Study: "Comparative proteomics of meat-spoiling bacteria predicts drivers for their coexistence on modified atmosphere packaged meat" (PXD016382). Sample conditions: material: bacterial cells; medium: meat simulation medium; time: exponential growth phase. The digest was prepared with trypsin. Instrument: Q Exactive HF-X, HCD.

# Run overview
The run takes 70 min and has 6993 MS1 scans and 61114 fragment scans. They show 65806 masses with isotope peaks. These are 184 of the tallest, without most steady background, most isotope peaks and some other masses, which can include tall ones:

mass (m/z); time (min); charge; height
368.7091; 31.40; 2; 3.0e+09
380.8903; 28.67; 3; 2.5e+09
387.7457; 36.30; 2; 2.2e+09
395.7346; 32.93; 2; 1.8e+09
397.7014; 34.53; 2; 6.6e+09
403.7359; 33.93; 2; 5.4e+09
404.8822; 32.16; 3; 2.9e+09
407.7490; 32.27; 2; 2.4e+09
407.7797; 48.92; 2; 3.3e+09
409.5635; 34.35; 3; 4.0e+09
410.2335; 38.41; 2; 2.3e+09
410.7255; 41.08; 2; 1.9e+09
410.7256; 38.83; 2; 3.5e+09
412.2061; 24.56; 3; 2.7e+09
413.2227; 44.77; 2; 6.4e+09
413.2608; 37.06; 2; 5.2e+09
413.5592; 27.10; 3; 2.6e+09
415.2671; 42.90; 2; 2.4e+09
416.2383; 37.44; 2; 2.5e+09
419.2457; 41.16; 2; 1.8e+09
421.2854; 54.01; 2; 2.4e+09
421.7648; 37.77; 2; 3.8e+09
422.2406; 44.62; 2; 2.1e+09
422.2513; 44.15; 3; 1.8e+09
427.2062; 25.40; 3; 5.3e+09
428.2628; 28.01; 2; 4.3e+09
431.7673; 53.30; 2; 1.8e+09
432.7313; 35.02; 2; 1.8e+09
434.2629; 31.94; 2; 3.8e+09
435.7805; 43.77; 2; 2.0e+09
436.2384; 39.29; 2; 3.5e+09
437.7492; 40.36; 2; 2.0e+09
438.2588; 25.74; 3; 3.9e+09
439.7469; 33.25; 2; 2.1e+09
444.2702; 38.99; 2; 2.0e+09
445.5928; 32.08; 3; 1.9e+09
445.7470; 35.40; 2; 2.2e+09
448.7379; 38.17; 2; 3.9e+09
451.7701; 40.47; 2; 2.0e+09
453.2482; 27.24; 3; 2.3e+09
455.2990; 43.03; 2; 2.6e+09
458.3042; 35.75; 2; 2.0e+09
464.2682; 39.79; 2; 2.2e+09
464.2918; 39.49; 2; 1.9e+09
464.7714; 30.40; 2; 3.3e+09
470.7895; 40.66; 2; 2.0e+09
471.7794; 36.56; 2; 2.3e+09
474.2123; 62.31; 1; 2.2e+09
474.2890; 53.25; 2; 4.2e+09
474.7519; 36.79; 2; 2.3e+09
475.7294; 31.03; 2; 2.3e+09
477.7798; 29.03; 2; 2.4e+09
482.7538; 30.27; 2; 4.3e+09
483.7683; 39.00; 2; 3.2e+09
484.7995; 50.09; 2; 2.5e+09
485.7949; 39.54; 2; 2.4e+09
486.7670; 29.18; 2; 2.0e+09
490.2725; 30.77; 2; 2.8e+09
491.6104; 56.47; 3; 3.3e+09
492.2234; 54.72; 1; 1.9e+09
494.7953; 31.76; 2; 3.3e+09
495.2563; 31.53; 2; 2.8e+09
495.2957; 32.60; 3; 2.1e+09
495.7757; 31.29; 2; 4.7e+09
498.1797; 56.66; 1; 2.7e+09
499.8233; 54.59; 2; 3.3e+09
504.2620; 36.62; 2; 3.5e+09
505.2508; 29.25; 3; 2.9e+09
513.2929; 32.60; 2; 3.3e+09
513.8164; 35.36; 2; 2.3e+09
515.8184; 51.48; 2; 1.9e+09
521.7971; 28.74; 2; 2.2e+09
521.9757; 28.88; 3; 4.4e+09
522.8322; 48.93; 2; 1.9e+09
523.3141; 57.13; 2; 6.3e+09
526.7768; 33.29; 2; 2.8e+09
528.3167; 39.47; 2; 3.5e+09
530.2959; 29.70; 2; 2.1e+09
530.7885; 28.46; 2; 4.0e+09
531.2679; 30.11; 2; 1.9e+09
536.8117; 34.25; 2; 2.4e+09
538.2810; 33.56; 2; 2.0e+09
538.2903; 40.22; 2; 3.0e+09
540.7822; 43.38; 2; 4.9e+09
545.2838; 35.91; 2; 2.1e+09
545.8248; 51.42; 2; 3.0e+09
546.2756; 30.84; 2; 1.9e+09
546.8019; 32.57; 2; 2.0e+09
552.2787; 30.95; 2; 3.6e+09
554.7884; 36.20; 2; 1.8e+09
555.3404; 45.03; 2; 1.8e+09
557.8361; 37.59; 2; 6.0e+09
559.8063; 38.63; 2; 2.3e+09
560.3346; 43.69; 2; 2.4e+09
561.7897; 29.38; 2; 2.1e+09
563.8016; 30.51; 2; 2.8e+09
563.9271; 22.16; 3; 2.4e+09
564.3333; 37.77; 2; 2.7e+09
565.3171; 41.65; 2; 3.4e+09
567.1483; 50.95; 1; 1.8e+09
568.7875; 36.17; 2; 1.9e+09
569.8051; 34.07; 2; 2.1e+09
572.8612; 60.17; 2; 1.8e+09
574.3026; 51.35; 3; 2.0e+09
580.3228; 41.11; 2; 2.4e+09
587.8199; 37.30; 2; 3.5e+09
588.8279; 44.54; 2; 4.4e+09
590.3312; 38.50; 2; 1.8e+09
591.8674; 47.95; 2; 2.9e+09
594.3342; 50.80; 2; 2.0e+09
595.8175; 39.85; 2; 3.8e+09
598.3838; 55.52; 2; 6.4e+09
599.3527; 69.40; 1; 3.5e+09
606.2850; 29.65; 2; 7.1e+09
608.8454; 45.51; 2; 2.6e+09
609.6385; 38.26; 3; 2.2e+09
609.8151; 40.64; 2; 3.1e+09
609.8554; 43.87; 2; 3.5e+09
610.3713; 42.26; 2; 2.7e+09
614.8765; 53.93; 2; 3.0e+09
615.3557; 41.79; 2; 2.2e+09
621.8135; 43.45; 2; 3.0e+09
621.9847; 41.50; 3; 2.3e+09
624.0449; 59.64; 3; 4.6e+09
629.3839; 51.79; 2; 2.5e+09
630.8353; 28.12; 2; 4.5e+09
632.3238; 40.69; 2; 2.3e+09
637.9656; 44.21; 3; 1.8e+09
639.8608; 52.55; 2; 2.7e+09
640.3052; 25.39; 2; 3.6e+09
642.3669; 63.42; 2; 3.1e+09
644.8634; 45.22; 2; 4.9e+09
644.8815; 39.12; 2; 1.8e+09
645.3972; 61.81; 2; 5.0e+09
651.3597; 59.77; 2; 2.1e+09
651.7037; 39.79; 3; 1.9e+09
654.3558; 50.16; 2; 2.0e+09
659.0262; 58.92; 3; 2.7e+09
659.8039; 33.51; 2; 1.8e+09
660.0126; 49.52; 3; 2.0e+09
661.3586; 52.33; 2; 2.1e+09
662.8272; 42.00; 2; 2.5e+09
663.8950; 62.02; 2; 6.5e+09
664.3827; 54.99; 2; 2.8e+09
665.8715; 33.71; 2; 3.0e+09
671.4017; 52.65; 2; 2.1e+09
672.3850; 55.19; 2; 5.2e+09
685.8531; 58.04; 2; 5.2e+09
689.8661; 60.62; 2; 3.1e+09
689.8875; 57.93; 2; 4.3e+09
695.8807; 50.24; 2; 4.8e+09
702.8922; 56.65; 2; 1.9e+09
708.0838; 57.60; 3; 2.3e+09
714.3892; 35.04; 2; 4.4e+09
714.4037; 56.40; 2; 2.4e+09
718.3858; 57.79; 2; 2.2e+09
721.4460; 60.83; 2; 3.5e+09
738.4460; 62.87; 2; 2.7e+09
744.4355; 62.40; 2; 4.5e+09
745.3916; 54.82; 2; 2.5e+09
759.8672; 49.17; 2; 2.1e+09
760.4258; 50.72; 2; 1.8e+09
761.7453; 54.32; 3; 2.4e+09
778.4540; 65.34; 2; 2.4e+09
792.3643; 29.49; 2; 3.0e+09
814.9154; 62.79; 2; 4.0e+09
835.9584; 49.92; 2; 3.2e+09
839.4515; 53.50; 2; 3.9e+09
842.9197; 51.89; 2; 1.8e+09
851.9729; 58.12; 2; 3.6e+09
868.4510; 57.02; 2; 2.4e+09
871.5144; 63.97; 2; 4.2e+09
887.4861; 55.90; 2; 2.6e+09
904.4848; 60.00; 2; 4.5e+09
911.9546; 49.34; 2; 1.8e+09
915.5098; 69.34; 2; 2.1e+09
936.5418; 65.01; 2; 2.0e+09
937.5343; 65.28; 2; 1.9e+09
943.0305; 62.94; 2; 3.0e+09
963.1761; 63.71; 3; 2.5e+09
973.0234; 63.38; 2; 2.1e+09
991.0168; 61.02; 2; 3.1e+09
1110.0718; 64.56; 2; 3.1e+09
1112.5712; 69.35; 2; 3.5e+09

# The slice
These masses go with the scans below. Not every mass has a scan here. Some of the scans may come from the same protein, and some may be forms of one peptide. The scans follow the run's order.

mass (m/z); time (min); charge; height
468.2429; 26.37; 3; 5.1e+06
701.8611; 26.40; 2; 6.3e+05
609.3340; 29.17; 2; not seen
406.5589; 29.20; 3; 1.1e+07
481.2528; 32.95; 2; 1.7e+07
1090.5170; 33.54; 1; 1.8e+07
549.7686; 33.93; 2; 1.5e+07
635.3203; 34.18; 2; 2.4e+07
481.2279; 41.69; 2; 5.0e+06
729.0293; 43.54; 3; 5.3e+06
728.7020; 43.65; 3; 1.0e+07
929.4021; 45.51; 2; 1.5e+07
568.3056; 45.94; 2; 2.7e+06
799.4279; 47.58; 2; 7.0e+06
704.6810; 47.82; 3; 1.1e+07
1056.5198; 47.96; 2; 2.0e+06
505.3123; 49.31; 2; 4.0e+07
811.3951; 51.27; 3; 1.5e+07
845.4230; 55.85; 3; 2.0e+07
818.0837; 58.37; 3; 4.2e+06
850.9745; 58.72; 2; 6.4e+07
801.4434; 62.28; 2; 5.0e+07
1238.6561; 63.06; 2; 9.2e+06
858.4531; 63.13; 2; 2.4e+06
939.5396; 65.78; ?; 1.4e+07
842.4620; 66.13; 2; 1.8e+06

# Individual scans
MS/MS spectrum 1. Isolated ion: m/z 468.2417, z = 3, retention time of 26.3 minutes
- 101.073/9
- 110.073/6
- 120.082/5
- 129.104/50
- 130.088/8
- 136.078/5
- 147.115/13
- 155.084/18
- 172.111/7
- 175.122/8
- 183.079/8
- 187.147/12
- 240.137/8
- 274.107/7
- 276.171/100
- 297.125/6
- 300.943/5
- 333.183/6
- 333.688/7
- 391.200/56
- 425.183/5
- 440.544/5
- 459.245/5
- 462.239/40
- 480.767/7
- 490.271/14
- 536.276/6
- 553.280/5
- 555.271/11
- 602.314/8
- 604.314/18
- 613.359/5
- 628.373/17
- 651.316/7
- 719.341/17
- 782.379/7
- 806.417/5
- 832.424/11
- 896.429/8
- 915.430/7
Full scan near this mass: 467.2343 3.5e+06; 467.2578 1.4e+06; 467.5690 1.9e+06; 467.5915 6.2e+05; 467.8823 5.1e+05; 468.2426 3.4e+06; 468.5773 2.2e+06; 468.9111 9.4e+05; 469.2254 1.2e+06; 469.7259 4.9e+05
Marked peaks:
| m/z | ion |
|---|---|
| 175.122 | y(1) |
| 276.171 | y(2) |
| 391.200 | y(3) |
| 490.271 | y(4) |
| 604.314 | y(5) |
| 719.341 | y(6) |
| 832.424 | y(7) |
| 480.767 | y(8)++ |
| 602.314 | y(10)++ |
| 183.079 | b(2)-NH3 |
| 297.125 | b(3)-NH3 |
| 425.183 | b(4)-H2O |
| 553.280 | b(5)-H2O |
| 333.688 | b(6)-H2O++ |
| 782.379 | b(7)-NH3 |
| 896.429 | b(8)-NH3 |
| 555.271 | b(10)-H2O++ |
| 101.073 | a(1) |
| 172.111 | a(2) |
| 462.239 | p-H2O+++ |
Proposed sequence: QANEKLDNVDTR (very strong)
From: ORF6C domain-containing protein (CKN69_00810, A0A5F0N656)

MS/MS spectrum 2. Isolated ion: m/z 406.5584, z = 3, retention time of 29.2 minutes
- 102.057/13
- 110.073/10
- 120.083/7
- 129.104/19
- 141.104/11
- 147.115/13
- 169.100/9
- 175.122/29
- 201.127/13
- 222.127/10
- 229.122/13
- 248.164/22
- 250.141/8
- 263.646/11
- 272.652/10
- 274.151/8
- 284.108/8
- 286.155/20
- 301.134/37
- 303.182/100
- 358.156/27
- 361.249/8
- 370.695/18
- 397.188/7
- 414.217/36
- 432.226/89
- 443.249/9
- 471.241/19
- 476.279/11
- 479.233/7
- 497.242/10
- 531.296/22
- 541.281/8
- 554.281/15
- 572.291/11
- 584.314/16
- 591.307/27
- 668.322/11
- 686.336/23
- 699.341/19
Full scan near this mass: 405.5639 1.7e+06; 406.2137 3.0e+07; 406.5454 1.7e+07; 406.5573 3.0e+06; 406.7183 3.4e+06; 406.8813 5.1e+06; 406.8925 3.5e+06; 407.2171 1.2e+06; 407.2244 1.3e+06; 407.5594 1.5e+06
Marked peaks:
| m/z | ion |
|---|---|
| 147.115 | y(1) |
| 248.164 | y(2) |
| 361.249 | y(3) |
| 476.279 | y(4) |
| 591.307 | y(5) |
| 129.104 | y(1)-H2O |
| 120.083 | b(2)-H2O++ |
| 497.242 | b(4)-NH3 |
| 102.057 | imm E |
Proposed sequence: QKEQIDDITK (strong)
From: Alkaline phosphatase (CKN69_12880, A0A2R8A1R6)
Likely co-fragmented peptide: YHGLTNVEQR/3 at m/z 406.21, with y(1) 175.122, b(2) 301.134, y(2) 303.182, b(3) 358.156, y(3) 432.226, b(4) 471.241, y(4) 531.296, b(5) 572.291, b(6) 686.336

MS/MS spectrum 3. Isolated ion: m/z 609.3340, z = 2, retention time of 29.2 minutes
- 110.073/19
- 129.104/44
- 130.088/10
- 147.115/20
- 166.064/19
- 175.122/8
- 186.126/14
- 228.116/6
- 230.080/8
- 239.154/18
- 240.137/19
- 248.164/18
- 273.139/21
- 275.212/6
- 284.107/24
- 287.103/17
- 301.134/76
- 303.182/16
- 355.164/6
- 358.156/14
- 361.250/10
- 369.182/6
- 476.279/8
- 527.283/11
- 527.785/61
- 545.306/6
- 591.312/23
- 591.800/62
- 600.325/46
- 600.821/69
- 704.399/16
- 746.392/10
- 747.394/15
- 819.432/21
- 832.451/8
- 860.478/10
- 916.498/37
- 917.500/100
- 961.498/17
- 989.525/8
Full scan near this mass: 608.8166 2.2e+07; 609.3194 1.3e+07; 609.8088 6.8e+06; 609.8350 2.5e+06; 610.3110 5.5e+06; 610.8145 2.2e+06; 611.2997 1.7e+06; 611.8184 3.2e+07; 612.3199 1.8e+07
The same neutral mass as scan 2, in a different charge state and at about the same time. The peaks in common include scan 2's y(1), y(2), y(3), y(4) and y(5).
Marked peaks:
| m/z | ion |
|---|---|
| 147.115 | y(1) |
| 248.164 | y(2) |
| 361.250 | y(3) |
| 476.279 | y(4) |
| 591.312 | y(5) |
| 704.399 | y(6) |
| 832.451 | y(7) |
| 961.498 | y(8) |
| 545.306 | y(9)++ |
| 129.104 | y(1)-H2O |
| 130.088 | y(1)-NH3 |
| 239.154 | b(2)-H2O |
| 240.137 | b(2)-NH3 |
| 369.182 | b(3)-NH3 |
| 600.325 | p-H2O++ |
| 600.821 | p-NH3++ |
Proposed sequence: QKEQIDDITK (very strong)
From: Alkaline phosphatase (CKN69_12880, A0A2R8A1R6)

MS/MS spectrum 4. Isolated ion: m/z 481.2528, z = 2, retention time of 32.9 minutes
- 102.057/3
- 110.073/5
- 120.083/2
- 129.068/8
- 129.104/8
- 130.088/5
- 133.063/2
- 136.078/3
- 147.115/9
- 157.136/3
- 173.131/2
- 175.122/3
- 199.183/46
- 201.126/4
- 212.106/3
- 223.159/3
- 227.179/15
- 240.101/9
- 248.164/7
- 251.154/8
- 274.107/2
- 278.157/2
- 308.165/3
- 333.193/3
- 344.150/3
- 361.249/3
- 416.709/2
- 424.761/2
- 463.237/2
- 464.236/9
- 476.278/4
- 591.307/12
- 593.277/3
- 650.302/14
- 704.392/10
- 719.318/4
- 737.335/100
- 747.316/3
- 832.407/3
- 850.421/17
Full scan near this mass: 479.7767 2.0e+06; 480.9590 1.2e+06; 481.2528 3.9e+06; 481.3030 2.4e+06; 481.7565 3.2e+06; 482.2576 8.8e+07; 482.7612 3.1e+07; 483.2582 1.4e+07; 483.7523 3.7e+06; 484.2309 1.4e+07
Compared with scan 2, this peptide measures about 256.16 Da lighter. Recurring here: that scan's y(1), y(2), y(3), y(4) and y(5).
Marked peaks:
| m/z | ion |
|---|---|
| 147.115 | y(1) |
| 248.164 | y(2) |
| 361.249 | y(3) |
| 476.278 | y(4) |
| 591.307 | y(5) |
| 704.392 | y(6) |
| 129.104 | y(1)-H2O |
| 130.088 | y(1)-NH3 |
| 240.101 | b(2)-H2O |
| 102.057 | a(1) |
Proposed sequence: EQIDDITK (very strong)
From: Alkaline phosphatase (CKN69_12880, A0A2R8A1R6)

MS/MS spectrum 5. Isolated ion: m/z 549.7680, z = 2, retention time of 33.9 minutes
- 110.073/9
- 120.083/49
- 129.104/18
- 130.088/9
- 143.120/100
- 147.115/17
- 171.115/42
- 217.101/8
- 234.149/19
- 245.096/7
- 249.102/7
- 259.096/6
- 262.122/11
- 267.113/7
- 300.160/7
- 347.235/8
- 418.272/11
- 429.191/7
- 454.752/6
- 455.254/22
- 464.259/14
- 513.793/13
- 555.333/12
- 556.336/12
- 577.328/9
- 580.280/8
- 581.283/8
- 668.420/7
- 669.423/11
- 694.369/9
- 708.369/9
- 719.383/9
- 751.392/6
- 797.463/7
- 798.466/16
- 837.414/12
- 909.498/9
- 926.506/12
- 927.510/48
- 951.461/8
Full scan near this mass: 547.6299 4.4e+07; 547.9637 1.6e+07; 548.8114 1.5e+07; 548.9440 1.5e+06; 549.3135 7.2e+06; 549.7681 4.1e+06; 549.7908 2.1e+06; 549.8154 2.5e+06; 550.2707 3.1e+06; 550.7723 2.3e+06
Marked peaks:
| m/z | ion |
|---|---|
| 147.115 | y(1) |
| 347.235 | y(3) |
| 577.328 | y(5) |
| 708.369 | y(6) |
| 837.414 | y(7) |
| 951.461 | y(8) |
| 262.122 | b(2) |
| 129.104 | y(1)-H2O |
| 130.088 | y(1)-NH3 |
| 245.096 | b(2)-NH3 |
| 120.083 | imm F |
Proposed sequence: FNEMETTVK (very strong)
From: ORF6C domain-containing protein (CKN69_00810, A0A5F0N656)

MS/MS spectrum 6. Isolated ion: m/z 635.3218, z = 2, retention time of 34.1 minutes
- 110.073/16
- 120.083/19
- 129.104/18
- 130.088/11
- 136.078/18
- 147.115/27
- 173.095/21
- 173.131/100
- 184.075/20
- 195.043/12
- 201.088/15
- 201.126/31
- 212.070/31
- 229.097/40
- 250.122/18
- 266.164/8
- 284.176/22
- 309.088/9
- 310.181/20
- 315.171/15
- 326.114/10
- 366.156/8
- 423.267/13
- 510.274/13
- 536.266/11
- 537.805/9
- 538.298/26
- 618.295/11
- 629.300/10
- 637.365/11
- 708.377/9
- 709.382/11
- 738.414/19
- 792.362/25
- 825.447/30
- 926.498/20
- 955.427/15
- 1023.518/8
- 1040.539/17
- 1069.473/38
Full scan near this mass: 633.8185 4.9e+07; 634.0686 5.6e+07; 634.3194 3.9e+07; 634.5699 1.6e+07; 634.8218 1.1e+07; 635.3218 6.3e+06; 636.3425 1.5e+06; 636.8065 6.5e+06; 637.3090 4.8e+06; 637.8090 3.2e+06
Marked peaks:
| m/z | ion |
|---|---|
| 147.115 | y(1) |
| 310.181 | y(2) |
| 423.267 | y(3) |
| 538.298 | y(4) |
| 637.365 | y(5) |
| 738.414 | y(6) |
| 825.447 | y(7) |
| 926.498 | y(8) |
| 1040.539 | y(9) |
| 229.097 | b(2) |
| 129.104 | y(1)-H2O |
| 130.088 | y(1)-NH3 |
| 1023.518 | y(9)-NH3 |
| 212.070 | b(2)-NH3 |
| 326.114 | b(3)-NH3 |
| 136.078 | imm Y |
Proposed sequence: NNNTSTVDLYK via the M+1 peak (very strong)
From: Alkaline phosphatase (CKN69_12880, A0A2R8A1R6)

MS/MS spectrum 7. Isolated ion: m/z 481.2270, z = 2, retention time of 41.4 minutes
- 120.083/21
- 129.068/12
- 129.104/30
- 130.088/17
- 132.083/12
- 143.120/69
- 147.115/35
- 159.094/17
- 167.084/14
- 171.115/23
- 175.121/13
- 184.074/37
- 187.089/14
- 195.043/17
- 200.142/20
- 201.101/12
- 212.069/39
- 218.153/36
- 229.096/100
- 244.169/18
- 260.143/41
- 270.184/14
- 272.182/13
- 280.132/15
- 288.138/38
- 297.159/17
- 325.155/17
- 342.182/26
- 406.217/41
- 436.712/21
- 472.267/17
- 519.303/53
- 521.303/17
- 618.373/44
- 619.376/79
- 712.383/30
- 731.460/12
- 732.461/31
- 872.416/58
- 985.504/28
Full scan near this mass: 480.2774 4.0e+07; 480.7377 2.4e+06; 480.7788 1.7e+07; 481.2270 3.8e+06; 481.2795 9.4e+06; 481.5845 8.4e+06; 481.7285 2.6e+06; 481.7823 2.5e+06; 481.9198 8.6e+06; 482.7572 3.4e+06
Marked peaks:
| m/z | ion |
|---|---|
| 147.115 | y(1) |
| 130.088 | y(1)-NH3 |
| 120.083 | imm F |
Proposed sequence: EM[Oxidation]FDYLK (weak)
From: Alkaline phosphatase (CKN69_12880, A0A2R8A1R6), if the peptide is right

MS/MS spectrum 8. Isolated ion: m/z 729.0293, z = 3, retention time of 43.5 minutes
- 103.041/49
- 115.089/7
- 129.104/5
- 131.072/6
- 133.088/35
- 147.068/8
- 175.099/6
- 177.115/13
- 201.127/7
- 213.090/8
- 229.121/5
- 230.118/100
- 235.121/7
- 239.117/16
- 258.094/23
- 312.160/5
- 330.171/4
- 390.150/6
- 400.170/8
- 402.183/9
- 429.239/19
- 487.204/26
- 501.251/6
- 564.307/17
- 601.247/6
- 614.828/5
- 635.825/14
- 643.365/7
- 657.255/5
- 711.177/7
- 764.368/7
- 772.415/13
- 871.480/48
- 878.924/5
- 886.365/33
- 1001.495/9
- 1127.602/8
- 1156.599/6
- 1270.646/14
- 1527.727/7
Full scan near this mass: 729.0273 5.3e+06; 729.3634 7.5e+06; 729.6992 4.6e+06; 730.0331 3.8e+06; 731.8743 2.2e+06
Marked peaks:
| m/z | ion |
|---|---|
| 1156.599 | y(9) |
| 487.204 | b(4) |
Proposed sequence: EELDADINESLIVEYYNR (very weak) / VTELEEN[Deamidated]APLSPGDYGHISR (very weak)

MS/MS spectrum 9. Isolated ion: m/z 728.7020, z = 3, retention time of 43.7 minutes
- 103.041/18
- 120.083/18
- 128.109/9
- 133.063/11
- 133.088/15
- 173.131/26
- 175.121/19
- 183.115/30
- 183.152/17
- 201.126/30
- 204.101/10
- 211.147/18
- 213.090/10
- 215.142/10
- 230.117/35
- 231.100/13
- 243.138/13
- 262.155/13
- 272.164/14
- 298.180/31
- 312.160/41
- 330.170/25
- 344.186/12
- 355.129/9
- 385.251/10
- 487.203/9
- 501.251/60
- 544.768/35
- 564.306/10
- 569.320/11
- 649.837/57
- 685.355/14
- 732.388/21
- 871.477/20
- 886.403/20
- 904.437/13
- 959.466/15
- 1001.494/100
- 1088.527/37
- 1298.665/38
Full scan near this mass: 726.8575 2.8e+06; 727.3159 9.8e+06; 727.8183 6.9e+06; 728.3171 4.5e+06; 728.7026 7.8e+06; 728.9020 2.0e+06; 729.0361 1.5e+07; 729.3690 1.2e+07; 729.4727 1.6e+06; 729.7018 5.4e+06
Marked peaks:
| m/z | ion |
|---|---|
| 175.121 | y(1) |
| 262.155 | y(2) |
| 569.320 | y(5) |
| 732.388 | y(6) |
| 904.437 | y(8) |
| 1001.494 | y(9) |
| 501.251 | y(9)++ |
| 1088.527 | y(10) |
| 544.768 | y(10)++ |
| 1298.665 | y(12) |
| 649.837 | y(12)++ |
| 685.355 | y(13)++ |
| 201.126 | b(2) |
| 330.170 | b(3) |
| 183.115 | b(2)-H2O |
| 312.160 | b(3)-H2O |
| 173.131 | a(2) |
| 183.152 | internal PL-CO |
| 211.147 | internal PL |
| 213.090 | internal TE-H2O |
| 215.142 | internal EL-CO |
| 231.100 | internal TE |
| 243.138 | internal EL |
| 298.180 | internal PLS |
| 344.186 | internal TEL |
Proposed sequence: VTELEENAPLSPGDYGHISR (very strong)
From: ORF6C domain-containing protein (CKN69_00810, A0A5F0N656)

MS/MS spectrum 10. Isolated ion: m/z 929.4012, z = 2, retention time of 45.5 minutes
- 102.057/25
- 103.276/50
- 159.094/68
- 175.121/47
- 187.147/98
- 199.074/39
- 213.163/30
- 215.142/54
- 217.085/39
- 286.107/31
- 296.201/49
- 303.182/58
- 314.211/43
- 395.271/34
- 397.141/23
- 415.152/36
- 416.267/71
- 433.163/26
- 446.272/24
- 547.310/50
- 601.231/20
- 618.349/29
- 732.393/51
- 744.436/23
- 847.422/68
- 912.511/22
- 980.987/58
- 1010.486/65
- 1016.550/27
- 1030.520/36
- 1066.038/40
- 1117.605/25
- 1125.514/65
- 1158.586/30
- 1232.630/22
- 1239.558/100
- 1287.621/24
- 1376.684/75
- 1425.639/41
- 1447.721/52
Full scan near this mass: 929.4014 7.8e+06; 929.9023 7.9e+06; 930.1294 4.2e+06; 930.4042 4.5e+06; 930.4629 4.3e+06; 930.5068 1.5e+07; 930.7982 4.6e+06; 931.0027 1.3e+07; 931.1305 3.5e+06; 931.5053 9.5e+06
Marked peaks:
| m/z | ion |
|---|---|
| 175.121 | y(1) |
| 303.182 | y(2) |
| 416.267 | y(3) |
| 547.310 | y(4) |
| 618.349 | y(5) |
| 732.393 | y(6) |
| 847.422 | y(7) |
| 1010.486 | y(8) |
| 1125.514 | y(9) |
| 1239.558 | y(10) |
| 1425.639 | y(11) |
| 217.085 | b(2) |
| 433.163 | b(4) |
| 199.074 | b(2)-H2O |
| 286.107 | b(3)-H2O |
| 415.152 | b(4)-H2O |
| 601.231 | b(5)-H2O |
| 102.057 | a(1) |
| 159.094 | imm W |
Proposed sequence: ESSEWNDYDNAMLQR (very strong)
From: Alkaline phosphatase (CKN69_12880, A0A2R8A1R6)

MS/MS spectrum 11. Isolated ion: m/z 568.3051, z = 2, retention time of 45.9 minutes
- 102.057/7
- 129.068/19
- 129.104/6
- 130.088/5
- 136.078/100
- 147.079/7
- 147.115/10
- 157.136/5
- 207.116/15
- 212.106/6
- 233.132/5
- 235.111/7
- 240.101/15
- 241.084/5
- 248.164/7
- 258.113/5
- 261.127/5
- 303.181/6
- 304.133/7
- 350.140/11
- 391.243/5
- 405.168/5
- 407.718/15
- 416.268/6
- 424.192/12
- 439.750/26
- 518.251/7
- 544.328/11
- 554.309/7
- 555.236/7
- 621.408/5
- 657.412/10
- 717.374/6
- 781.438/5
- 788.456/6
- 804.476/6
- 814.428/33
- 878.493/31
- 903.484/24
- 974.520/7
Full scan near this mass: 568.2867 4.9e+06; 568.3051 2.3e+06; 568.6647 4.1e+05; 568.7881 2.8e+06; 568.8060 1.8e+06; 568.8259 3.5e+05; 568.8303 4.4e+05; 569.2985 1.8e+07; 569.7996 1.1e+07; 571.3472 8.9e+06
Marked peaks:
| m/z | ion |
|---|---|
| 147.115 | y(1) |
| 248.164 | y(2) |
| 621.408 | y(5) |
| 781.438 | y(6) |
| 878.493 | y(7) |
| 439.750 | y(7)++ |
| 258.113 | b(2) |
| 129.104 | y(1)-H2O |
| 130.088 | y(1)-NH3 |
| 240.101 | b(2)-H2O |
| 241.084 | b(2)-NH3 |
| 102.057 | a(1) |
| 405.168 | internal PC[Carbamidomethyl]F |
| 518.251 | internal PC[Carbamidomethyl]FL |
Proposed sequence: EQPC[Carbamidomethyl]FLLTK (very strong)
From: ORF6C domain-containing protein (CKN69_00810, A0A5F0N656)

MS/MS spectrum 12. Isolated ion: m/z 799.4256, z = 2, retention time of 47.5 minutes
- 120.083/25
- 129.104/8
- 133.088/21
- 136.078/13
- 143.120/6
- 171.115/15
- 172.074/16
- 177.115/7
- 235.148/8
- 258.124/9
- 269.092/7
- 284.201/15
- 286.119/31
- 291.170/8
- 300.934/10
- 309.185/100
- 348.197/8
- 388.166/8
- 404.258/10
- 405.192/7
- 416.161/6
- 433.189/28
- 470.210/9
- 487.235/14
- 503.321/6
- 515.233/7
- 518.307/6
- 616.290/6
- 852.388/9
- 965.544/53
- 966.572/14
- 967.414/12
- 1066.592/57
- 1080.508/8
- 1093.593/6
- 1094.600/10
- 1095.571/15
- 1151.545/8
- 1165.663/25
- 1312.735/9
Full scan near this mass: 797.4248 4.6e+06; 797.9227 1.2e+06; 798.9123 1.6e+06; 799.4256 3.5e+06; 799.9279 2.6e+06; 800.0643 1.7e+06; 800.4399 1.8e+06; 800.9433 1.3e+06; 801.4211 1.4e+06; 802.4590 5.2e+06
Marked peaks:
| m/z | ion |
|---|---|
| 291.170 | y(3) |
| 404.258 | y(4) |
| 503.321 | y(5) |
| 965.544 | y(9) |
| 1066.592 | y(10) |
| 1165.663 | y(11) |
| 1312.735 | y(12) |
| 172.074 | b(2) |
| 286.119 | b(3) |
| 433.189 | b(4) |
| 129.104 | y(1)-H2O |
| 269.092 | b(3)-NH3 |
| 416.161 | b(4)-NH3 |
| 515.233 | b(5)-NH3 |
| 258.124 | a(3) |
| 405.192 | a(4) |
| 143.120 | internal IG-CO |
| 171.115 | internal IG |
| 348.197 | internal FVT |
| 120.083 | imm F |
| 136.078 | imm Y |
Proposed sequence: NGNFVTPTYTVIGSK (very strong)
From: Alkaline phosphatase (CKN69_12880, A0A2R8A1R6)

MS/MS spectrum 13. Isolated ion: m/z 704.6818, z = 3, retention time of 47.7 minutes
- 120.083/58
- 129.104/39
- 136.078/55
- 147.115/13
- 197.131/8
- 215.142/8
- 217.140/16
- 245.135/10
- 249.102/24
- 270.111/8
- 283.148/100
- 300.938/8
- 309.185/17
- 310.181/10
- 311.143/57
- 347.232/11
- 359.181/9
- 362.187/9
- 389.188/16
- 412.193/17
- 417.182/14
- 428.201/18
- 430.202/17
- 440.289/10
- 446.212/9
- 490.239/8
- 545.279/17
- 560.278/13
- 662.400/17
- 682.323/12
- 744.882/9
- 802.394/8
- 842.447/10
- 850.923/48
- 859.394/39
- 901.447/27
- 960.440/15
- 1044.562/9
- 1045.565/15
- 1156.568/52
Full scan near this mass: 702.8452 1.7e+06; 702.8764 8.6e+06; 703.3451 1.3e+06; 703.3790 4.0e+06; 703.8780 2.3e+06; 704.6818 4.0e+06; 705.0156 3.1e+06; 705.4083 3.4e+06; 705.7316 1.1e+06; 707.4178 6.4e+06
Marked peaks:
| m/z | ion |
|---|---|
| 147.115 | y(1) |
| 310.181 | y(2) |
| 560.278 | y(4) |
| 859.394 | y(7) |
| 430.202 | y(7)++ |
| 960.440 | y(8) |
| 1156.568 | y(10) |
| 744.882 | y(13)++ |
| 802.394 | y(14)++ |
| 850.923 | y(15)++ |
| 901.447 | y(16)++ |
| 311.143 | b(2) |
| 412.193 | b(3) |
| 129.104 | y(1)-H2O |
| 283.148 | a(2) |
| 197.131 | internal PV |
| 270.111 | internal PDG |
| 417.182 | internal PDGF |
| 545.279 | internal PDGFK |
| 120.083 | imm F |
| 136.078 | imm Y |
Proposed sequence: FYTPDGFKPVTPSDYSYK (very strong)
From: Alkaline phosphatase (CKN69_12880, A0A2R8A1R6)

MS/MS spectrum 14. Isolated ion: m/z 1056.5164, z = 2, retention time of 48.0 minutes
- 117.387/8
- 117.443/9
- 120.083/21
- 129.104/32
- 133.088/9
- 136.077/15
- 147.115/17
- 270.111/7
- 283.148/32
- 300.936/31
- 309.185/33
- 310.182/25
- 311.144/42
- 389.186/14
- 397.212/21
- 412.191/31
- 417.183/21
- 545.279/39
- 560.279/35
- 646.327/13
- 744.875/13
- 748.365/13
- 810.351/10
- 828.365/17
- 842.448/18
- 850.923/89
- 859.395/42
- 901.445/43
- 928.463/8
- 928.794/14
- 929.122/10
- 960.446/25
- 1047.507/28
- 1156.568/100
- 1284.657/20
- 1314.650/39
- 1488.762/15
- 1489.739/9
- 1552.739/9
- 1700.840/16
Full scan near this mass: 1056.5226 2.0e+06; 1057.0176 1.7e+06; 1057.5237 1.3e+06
Same neutral mass as scan 13, in a different charge state and at about the same time. Recurring here: scan 13's y(2), y(4), y(7), y(8), y(10), y(13)++, y(15)++ and y(16)++.
Marked peaks:
| m/z | ion |
|---|---|
| 147.115 | y(1) |
| 310.182 | y(2) |
| 397.212 | y(3) |
| 560.279 | y(4) |
| 859.395 | y(7) |
| 960.446 | y(8) |
| 1156.568 | y(10) |
| 1284.657 | y(11) |
| 1488.762 | y(13) |
| 744.875 | y(13)++ |
| 1700.840 | y(15) |
| 850.923 | y(15)++ |
| 901.445 | y(16)++ |
| 311.144 | b(2) |
| 412.191 | b(3) |
| 828.365 | b(7) |
| 1552.739 | b(14) |
| 129.104 | y(1)-H2O |
| 810.351 | b(7)-H2O |
| 283.148 | a(2) |
| 1047.507 | p-H2O++ |
| 270.111 | internal PDG |
| 417.183 | internal PDGF |
| 545.279 | internal PDGFK |
| 120.083 | imm F |
| 136.077 | imm Y |
Proposed sequence: FYTPDGFKPVTPSDYSYK (very strong)
From: Alkaline phosphatase (CKN69_12880, A0A2R8A1R6)

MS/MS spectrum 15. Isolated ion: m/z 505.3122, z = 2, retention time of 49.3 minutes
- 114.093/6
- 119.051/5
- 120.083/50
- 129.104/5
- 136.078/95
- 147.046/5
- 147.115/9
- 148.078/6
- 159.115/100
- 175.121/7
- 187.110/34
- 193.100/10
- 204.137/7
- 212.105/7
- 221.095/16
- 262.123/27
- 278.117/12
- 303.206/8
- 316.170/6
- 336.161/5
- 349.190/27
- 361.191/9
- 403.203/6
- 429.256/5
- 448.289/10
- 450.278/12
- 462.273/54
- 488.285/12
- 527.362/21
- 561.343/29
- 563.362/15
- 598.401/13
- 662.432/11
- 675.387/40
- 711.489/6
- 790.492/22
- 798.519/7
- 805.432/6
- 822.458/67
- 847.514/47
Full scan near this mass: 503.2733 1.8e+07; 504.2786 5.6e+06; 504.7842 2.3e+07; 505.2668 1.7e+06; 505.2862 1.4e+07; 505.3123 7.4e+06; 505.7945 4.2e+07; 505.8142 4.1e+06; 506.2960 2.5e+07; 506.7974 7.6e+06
Marked peaks:
| m/z | ion |
|---|---|
| 147.115 | y(1) |
| 204.137 | y(2) |
| 527.362 | y(5) |
| 598.401 | y(6) |
| 711.489 | y(7) |
| 798.519 | y(8) |
| 448.289 | y(9)++ |
| 212.105 | b(2) |
| 129.104 | y(1)-H2O |
| 187.110 | y(2)-NH3 |
| 675.387 | b(7)-H2O |
Proposed sequence: NPSLAPLLGK (very strong)
From: Alkaline phosphatase (CKN69_12880, A0A2R8A1R6)
Likely co-fragmented peptide: YGGAVLFGVK/2 at m/z 505.79, with b(2) 221.095, b(3) 278.117, y(3) 303.206, y(4) 450.278, y(5) 563.362, y(6) 662.432, y(8) 790.492, y(9) 847.514

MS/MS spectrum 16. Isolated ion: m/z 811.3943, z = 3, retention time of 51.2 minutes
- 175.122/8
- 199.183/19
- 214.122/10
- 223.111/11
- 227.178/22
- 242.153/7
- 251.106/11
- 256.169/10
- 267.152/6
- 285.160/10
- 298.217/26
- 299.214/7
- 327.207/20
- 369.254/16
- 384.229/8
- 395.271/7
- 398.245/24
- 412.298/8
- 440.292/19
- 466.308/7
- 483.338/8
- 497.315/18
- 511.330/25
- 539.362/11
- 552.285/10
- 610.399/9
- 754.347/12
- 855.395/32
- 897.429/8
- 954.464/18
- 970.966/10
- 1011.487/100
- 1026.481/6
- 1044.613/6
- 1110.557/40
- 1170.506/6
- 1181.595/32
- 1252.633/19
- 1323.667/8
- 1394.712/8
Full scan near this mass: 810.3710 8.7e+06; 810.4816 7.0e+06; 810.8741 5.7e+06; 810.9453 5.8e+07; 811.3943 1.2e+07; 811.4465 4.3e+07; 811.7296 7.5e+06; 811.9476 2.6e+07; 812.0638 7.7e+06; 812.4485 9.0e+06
Marked peaks:
| m/z | ion |
|---|---|
| 175.122 | y(1) |
| 897.429 | y(16)++ |
| 970.966 | y(17)++ |
| 251.106 | b(2) |
| 1026.481 | y(18)-NH3++ |
| 223.111 | a(2) |
Proposed sequence: SYIQFGTDLTSSEHDQTVTFR (weak)
From: Alkaline phosphatase (CKN69_12880, A0A2R8A1R6), if the peptide is right

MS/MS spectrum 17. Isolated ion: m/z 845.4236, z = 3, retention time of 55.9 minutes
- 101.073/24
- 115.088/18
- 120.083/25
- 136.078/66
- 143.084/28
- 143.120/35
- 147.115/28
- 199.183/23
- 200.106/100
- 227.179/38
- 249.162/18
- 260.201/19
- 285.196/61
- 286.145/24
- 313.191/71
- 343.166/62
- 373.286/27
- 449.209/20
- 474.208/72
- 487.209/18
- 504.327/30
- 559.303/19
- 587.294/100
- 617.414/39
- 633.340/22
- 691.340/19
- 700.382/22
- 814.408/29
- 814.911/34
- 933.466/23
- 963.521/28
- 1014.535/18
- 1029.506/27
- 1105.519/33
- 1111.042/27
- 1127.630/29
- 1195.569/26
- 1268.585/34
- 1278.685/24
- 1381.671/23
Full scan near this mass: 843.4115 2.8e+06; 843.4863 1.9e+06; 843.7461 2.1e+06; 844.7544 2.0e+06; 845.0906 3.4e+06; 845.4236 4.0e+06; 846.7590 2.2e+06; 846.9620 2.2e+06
Marked peaks:
| m/z | ion |
|---|---|
| 633.340 | y(6) |
| 933.466 | y(8) |
| 1105.519 | y(10) |
| 1268.585 | y(11) |
| 1381.671 | y(12) |
| 691.340 | y(12)++ |
| 814.408 | y(14)++ |
| 143.084 | b(2) |
| 200.106 | b(3) |
| 313.191 | b(4) |
| 115.088 | a(2) |
| 285.196 | a(4) |
| 449.209 | internal GLYD |
| 120.083 | imm F |
| 136.078 | imm Y |
| 814.911 | y(14)++ 13C |
Proposed sequence: AAGLYDNTVFVLYGDHYGISNSR via the M+2 peak (weak) / AAGLYDN[Deamidated]TVFVLYGDHYGISNSR via the M+1 peak (weak)
A deamidated peptide is hard to tell from a heavier isotope of the unmodified one.
From: Alkaline phosphatase (CKN69_12880, A0A2R8A1R6)

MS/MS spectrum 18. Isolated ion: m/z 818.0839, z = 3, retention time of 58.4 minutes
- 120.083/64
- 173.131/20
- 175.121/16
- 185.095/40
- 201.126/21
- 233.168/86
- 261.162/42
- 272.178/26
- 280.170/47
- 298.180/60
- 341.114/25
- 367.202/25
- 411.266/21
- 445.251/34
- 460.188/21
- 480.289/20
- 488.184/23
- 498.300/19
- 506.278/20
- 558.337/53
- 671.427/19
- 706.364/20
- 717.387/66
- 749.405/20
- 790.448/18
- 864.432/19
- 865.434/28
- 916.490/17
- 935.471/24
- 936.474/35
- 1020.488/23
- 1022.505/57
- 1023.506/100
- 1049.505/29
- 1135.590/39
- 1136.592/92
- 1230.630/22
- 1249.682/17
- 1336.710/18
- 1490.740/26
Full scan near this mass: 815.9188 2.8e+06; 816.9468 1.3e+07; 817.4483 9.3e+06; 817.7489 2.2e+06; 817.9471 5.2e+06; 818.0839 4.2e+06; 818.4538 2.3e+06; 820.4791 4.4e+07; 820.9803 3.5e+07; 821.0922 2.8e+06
Marked peaks:
| m/z | ion |
|---|---|
| 175.121 | y(1) |
| 272.178 | y(2) |
| 506.278 | y(4) |
| 1020.488 | y(9) |
| 1230.630 | y(11) |
| 1490.740 | y(13) |
| 261.162 | b(2) |
| 233.168 | a(2) |
| 120.083 | imm F |
Proposed sequence: FITVTN[Deamidated]HFPYPLDDANVSFPR via the M+1 peak (moderate) / FITVTNHFPYPLDDANVSFPR via the M+2 peak (very weak)
A deamidated peptide is hard to tell from a heavier isotope of the unmodified one.
From: Alkaline phosphatase (CKN69_12880, A0A2R8A1R6), if the peptide is right

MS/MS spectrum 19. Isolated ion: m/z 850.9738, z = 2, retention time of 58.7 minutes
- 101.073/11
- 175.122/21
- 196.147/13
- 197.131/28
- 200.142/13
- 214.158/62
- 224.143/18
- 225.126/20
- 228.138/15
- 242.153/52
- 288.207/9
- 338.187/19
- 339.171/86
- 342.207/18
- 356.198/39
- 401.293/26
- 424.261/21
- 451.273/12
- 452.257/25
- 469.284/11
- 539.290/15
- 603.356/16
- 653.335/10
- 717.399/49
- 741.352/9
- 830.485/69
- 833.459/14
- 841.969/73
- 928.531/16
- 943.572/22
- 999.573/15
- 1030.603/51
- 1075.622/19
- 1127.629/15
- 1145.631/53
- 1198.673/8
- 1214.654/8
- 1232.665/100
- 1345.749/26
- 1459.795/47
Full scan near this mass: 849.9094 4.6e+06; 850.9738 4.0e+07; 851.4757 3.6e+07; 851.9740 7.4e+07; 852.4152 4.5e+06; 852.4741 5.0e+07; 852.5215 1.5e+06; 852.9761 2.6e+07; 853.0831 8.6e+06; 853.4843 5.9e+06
Marked peaks:
| m/z | ion |
|---|---|
| 175.122 | y(1) |
| 288.207 | y(2) |
| 401.293 | y(3) |
| 603.356 | y(5) |
| 717.399 | y(6) |
| 830.485 | y(7) |
| 943.572 | y(8) |
| 1030.603 | y(9) |
| 1145.631 | y(10) |
| 1232.665 | y(11) |
| 1345.749 | y(12) |
| 1459.795 | y(13) |
| 242.153 | b(2) |
| 356.198 | b(3) |
| 469.284 | b(4) |
| 1127.629 | y(10)-H2O |
| 1214.654 | y(11)-H2O |
| 224.143 | b(2)-H2O |
| 225.126 | b(2)-NH3 |
| 338.187 | b(3)-H2O |
| 339.171 | b(3)-NH3 |
| 451.273 | b(4)-H2O |
| 452.257 | b(4)-NH3 |
| 539.290 | b(5)-NH3 |
| 653.335 | b(6)-H2O |
| 741.352 | b(7)-NH3 |
| 101.073 | a(1) |
| 214.158 | a(2) |
| 841.969 | p-H2O++ |
| 200.142 | internal LN-CO |
| 228.138 | internal LN |
Proposed sequence: QLNLSDSIINSDLLR (very strong)
From: Alkaline phosphatase (CKN69_12880, A0A2R8A1R6)
Likely co-fragmented peptide: LLDYAQAGDNIGALLR/2 at m/z 851.97, with b(3) 342.207, y(9) 928.531, y(10) 999.573, y(12) 1198.673

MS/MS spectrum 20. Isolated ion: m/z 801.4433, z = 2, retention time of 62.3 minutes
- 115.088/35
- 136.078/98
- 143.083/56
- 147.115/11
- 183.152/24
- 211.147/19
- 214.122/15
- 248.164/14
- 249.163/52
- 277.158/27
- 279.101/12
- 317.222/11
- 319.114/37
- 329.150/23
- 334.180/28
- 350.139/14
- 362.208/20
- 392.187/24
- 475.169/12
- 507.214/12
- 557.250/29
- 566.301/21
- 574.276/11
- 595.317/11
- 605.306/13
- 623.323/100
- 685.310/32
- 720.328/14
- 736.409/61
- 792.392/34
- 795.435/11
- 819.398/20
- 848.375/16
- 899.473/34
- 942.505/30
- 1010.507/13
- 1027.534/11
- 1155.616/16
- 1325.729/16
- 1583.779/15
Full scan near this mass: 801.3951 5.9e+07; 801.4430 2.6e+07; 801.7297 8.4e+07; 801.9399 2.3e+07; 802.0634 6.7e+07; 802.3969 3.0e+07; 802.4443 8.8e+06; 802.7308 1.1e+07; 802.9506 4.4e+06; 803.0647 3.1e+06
Marked peaks:
| m/z | ion |
|---|---|
| 147.115 | y(1) |
| 317.222 | y(3) |
| 595.317 | y(5) |
| 795.435 | y(7) |
| 942.505 | y(8) |
| 1155.616 | y(10) |
| 1325.729 | y(12) |
| 277.158 | b(2) |
| 334.180 | b(3) |
| 249.163 | a(2) |
| 136.078 | imm Y |
Proposed sequence: YLGLNVFTVYDGIK (very strong)
From: Alkaline phosphatase (CKN69_12880, A0A2R8A1R6)

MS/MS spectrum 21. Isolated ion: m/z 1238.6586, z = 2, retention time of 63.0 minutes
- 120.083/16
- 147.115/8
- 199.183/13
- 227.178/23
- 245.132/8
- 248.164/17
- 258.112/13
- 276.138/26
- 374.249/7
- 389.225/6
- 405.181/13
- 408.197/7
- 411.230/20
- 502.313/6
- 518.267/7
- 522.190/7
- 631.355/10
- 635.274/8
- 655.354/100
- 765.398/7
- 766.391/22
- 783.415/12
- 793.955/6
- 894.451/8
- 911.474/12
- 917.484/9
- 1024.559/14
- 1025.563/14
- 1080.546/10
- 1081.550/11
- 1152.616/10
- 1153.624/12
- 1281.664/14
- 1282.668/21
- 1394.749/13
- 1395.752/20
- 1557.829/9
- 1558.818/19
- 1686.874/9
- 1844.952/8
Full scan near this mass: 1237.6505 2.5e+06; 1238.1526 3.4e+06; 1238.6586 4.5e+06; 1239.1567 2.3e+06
Marked peaks:
| m/z | ion |
|---|---|
| 147.115 | y(1) |
| 248.164 | y(2) |
| 411.230 | y(3) |
| 655.354 | y(5) |
| 783.415 | y(6) |
| 911.474 | y(7) |
| 1024.559 | y(8) |
| 1152.616 | y(9) |
| 1281.664 | y(10) |
| 1394.749 | y(11) |
| 1557.829 | y(12) |
| 227.178 | b(2) |
| 374.249 | b(3) |
| 502.313 | b(4) |
| 631.355 | b(5) |
| 917.484 | b(8) |
| 1080.546 | b(9) |
| 765.398 | y(6)-H2O |
| 766.391 | y(6)-NH3 |
| 894.451 | y(7)-NH3 |
| 199.183 | a(2) |
| 245.132 | internal PF |
| 258.112 | internal QE |
| 276.138 | internal FQ |
| 389.225 | internal LFQ |
| 405.181 | internal FQE |
| 408.197 | internal PFY |
| 518.267 | internal LFQE |
| 120.083 | imm F |
| 1025.563 | y(8) 13C |
| 1081.550 | b(9) 13C |
| 1153.624 | y(9) 13C |
| 1282.668 | y(10) 13C |
| 1395.752 | y(11) 13C |
Proposed sequence: LLFQESAQYLEQLQQPFYTK via the M+2 peak (very strong)
From: Alkaline phosphatase (CKN69_12880, A0A2R8A1R6)

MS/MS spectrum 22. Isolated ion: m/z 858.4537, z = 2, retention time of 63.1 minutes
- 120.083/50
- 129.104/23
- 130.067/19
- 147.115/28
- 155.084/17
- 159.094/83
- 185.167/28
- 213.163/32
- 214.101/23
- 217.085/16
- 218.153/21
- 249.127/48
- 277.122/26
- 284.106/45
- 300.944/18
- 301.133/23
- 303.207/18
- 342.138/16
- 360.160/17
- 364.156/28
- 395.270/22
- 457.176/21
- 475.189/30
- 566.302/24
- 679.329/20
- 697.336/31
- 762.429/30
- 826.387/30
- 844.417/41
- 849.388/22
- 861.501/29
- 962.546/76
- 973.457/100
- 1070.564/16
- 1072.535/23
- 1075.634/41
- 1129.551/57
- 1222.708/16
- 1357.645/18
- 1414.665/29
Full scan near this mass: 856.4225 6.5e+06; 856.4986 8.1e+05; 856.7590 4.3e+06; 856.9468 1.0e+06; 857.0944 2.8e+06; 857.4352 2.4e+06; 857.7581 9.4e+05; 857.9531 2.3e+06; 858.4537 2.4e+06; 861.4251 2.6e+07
Marked peaks:
| m/z | ion |
|---|---|
| 147.115 | y(1) |
| 303.207 | y(3) |
| 762.429 | y(7) |
| 861.501 | y(8) |
| 962.546 | y(9) |
| 1075.634 | y(10) |
| 1222.708 | y(11) |
| 277.122 | b(2) |
| 129.104 | y(1)-H2O |
| 360.160 | b(3)-H2O |
| 475.189 | b(4)-H2O |
| 249.127 | a(2) |
| 364.156 | internal FTD |
| 120.083 | imm F |
Proposed sequence: EFTDFLTVNTMLGVK via the M+1 peak (very strong)
From: Alkaline phosphatase (CKN69_12880, A0A2R8A1R6)

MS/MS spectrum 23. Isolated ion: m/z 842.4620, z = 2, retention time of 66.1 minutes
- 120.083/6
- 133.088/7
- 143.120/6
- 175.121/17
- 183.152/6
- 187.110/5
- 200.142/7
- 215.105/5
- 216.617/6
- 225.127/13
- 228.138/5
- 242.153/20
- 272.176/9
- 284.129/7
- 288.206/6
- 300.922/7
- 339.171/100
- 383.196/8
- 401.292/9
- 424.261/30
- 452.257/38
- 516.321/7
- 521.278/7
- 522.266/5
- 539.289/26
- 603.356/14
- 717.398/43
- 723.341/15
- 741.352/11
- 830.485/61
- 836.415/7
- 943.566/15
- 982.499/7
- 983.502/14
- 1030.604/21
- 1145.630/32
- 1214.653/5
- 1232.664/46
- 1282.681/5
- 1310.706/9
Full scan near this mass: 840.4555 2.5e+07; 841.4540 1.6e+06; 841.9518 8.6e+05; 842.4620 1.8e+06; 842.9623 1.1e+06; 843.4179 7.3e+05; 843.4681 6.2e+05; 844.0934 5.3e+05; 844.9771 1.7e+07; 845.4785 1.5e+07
Relative to scan 19, the neutral mass is about 17.02 Da lighter. Recurring here: that scan's y(3), y(5), y(6), y(7), y(8), y(9), y(10) and y(11). Moved by the same mass: scan 19's b(2) to 225.127, b(3) to 339.171, b(4) to 452.257.
Marked peaks:
| m/z | ion |
|---|---|
| 175.121 | y(1) |
| 288.206 | y(2) |
| 401.292 | y(3) |
| 516.321 | y(4) |
| 603.356 | y(5) |
| 717.398 | y(6) |
| 830.485 | y(7) |
| 943.566 | y(8) |
| 1030.604 | y(9) |
| 1145.630 | y(10) |
| 1232.664 | y(11) |
| 225.127 | b(2) |
| 339.171 | b(3) |
| 452.257 | b(4) |
| 539.289 | b(5) |
| 741.352 | b(7) |
| 1214.653 | y(11)-H2O |
| 521.278 | b(5)-H2O |
| 522.266 | b(5)-NH3 |
| 723.341 | b(7)-H2O |
| 424.261 | a(4) |
| 200.142 | internal LN-CO |
| 228.138 | internal LN |
Proposed sequence: [Gln->pyro-Glu]-QLNLSDSIINSDLLR (very strong)
From: Alkaline phosphatase (CKN69_12880, A0A2R8A1R6)

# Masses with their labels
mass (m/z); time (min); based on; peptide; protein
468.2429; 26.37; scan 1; QANEKLDNVDTR; ORF6C domain-containing protein (A0A5F0N656)
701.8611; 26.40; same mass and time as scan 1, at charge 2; QANEKLDNVDTR; ORF6C domain-containing protein (A0A5F0N656)
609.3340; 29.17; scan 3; QKEQIDDITK; Alkaline phosphatase (A0A2R8A1R6)
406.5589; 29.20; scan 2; QKEQIDDITK; Alkaline phosphatase (A0A2R8A1R6)
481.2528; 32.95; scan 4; EQIDDITK; Alkaline phosphatase (A0A2R8A1R6)
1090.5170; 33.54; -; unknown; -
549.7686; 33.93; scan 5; FNEMETTVK; ORF6C domain-containing protein (A0A5F0N656)
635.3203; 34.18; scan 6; NNNTSTVDLYK via the M+1 peak; Alkaline phosphatase (A0A2R8A1R6)
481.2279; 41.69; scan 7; EM[Oxidation]FDYLK (uncertain); Alkaline phosphatase (A0A2R8A1R6), if the peptide is right
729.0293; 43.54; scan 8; EELDADINESLIVEYYNR (only a guess); -
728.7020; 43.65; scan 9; VTELEENAPLSPGDYGHISR; ORF6C domain-containing protein (A0A5F0N656)
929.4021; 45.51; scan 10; ESSEWNDYDNAMLQR; Alkaline phosphatase (A0A2R8A1R6)
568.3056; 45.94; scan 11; EQPC[Carbamidomethyl]FLLTK; ORF6C domain-containing protein (A0A5F0N656)
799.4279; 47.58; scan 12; NGNFVTPTYTVIGSK; Alkaline phosphatase (A0A2R8A1R6)
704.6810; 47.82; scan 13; FYTPDGFKPVTPSDYSYK; Alkaline phosphatase (A0A2R8A1R6)
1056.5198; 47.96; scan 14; FYTPDGFKPVTPSDYSYK; Alkaline phosphatase (A0A2R8A1R6)
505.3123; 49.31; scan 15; NPSLAPLLGK; Alkaline phosphatase (A0A2R8A1R6)
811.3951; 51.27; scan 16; SYIQFGTDLTSSEHDQTVTFR (uncertain); Alkaline phosphatase (A0A2R8A1R6), if the peptide is right
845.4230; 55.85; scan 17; AAGLYDNTVFVLYGDHYGISNSR via the M+2 peak (uncertain); Alkaline phosphatase (A0A2R8A1R6)
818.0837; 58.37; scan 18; FITVTN[Deamidated]HFPYPLDDANVSFPR via the M+1 peak (uncertain); Alkaline phosphatase (A0A2R8A1R6), if the peptide is right
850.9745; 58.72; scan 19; QLNLSDSIINSDLLR; Alkaline phosphatase (A0A2R8A1R6)
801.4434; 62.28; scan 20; YLGLNVFTVYDGIK; Alkaline phosphatase (A0A2R8A1R6)
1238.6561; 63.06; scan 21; LLFQESAQYLEQLQQPFYTK via the M+2 peak; Alkaline phosphatase (A0A2R8A1R6)
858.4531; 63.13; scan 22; EFTDFLTVNTMLGVK via the M+1 peak; Alkaline phosphatase (A0A2R8A1R6)
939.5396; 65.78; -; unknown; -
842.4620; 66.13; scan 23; [Gln->pyro-Glu]-QLNLSDSIINSDLLR; Alkaline phosphatase (A0A2R8A1R6)

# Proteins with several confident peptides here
- Scans 1, 5, 9 and 11: 4 peptides of ORF6C domain-containing protein (CKN69_00810, A0A5F0N656). These scans cover residues 59-67, 93-101 and 122-153 of its 235 residues.
- Scans 2, 3, 4, 6, 10, 12, 13, 14, 15, 17, 19, 20, 21, 22 and 23: 12 peptides of Alkaline phosphatase (CKN69_12880, A0A2R8A1R6). These scans cover residues 98-112, 199-212, 401-420, 472-519, 579-593, 624-656, 658-667 and 680-690 of its 713 residues. Scans 7, 16 and 18 may belong here too.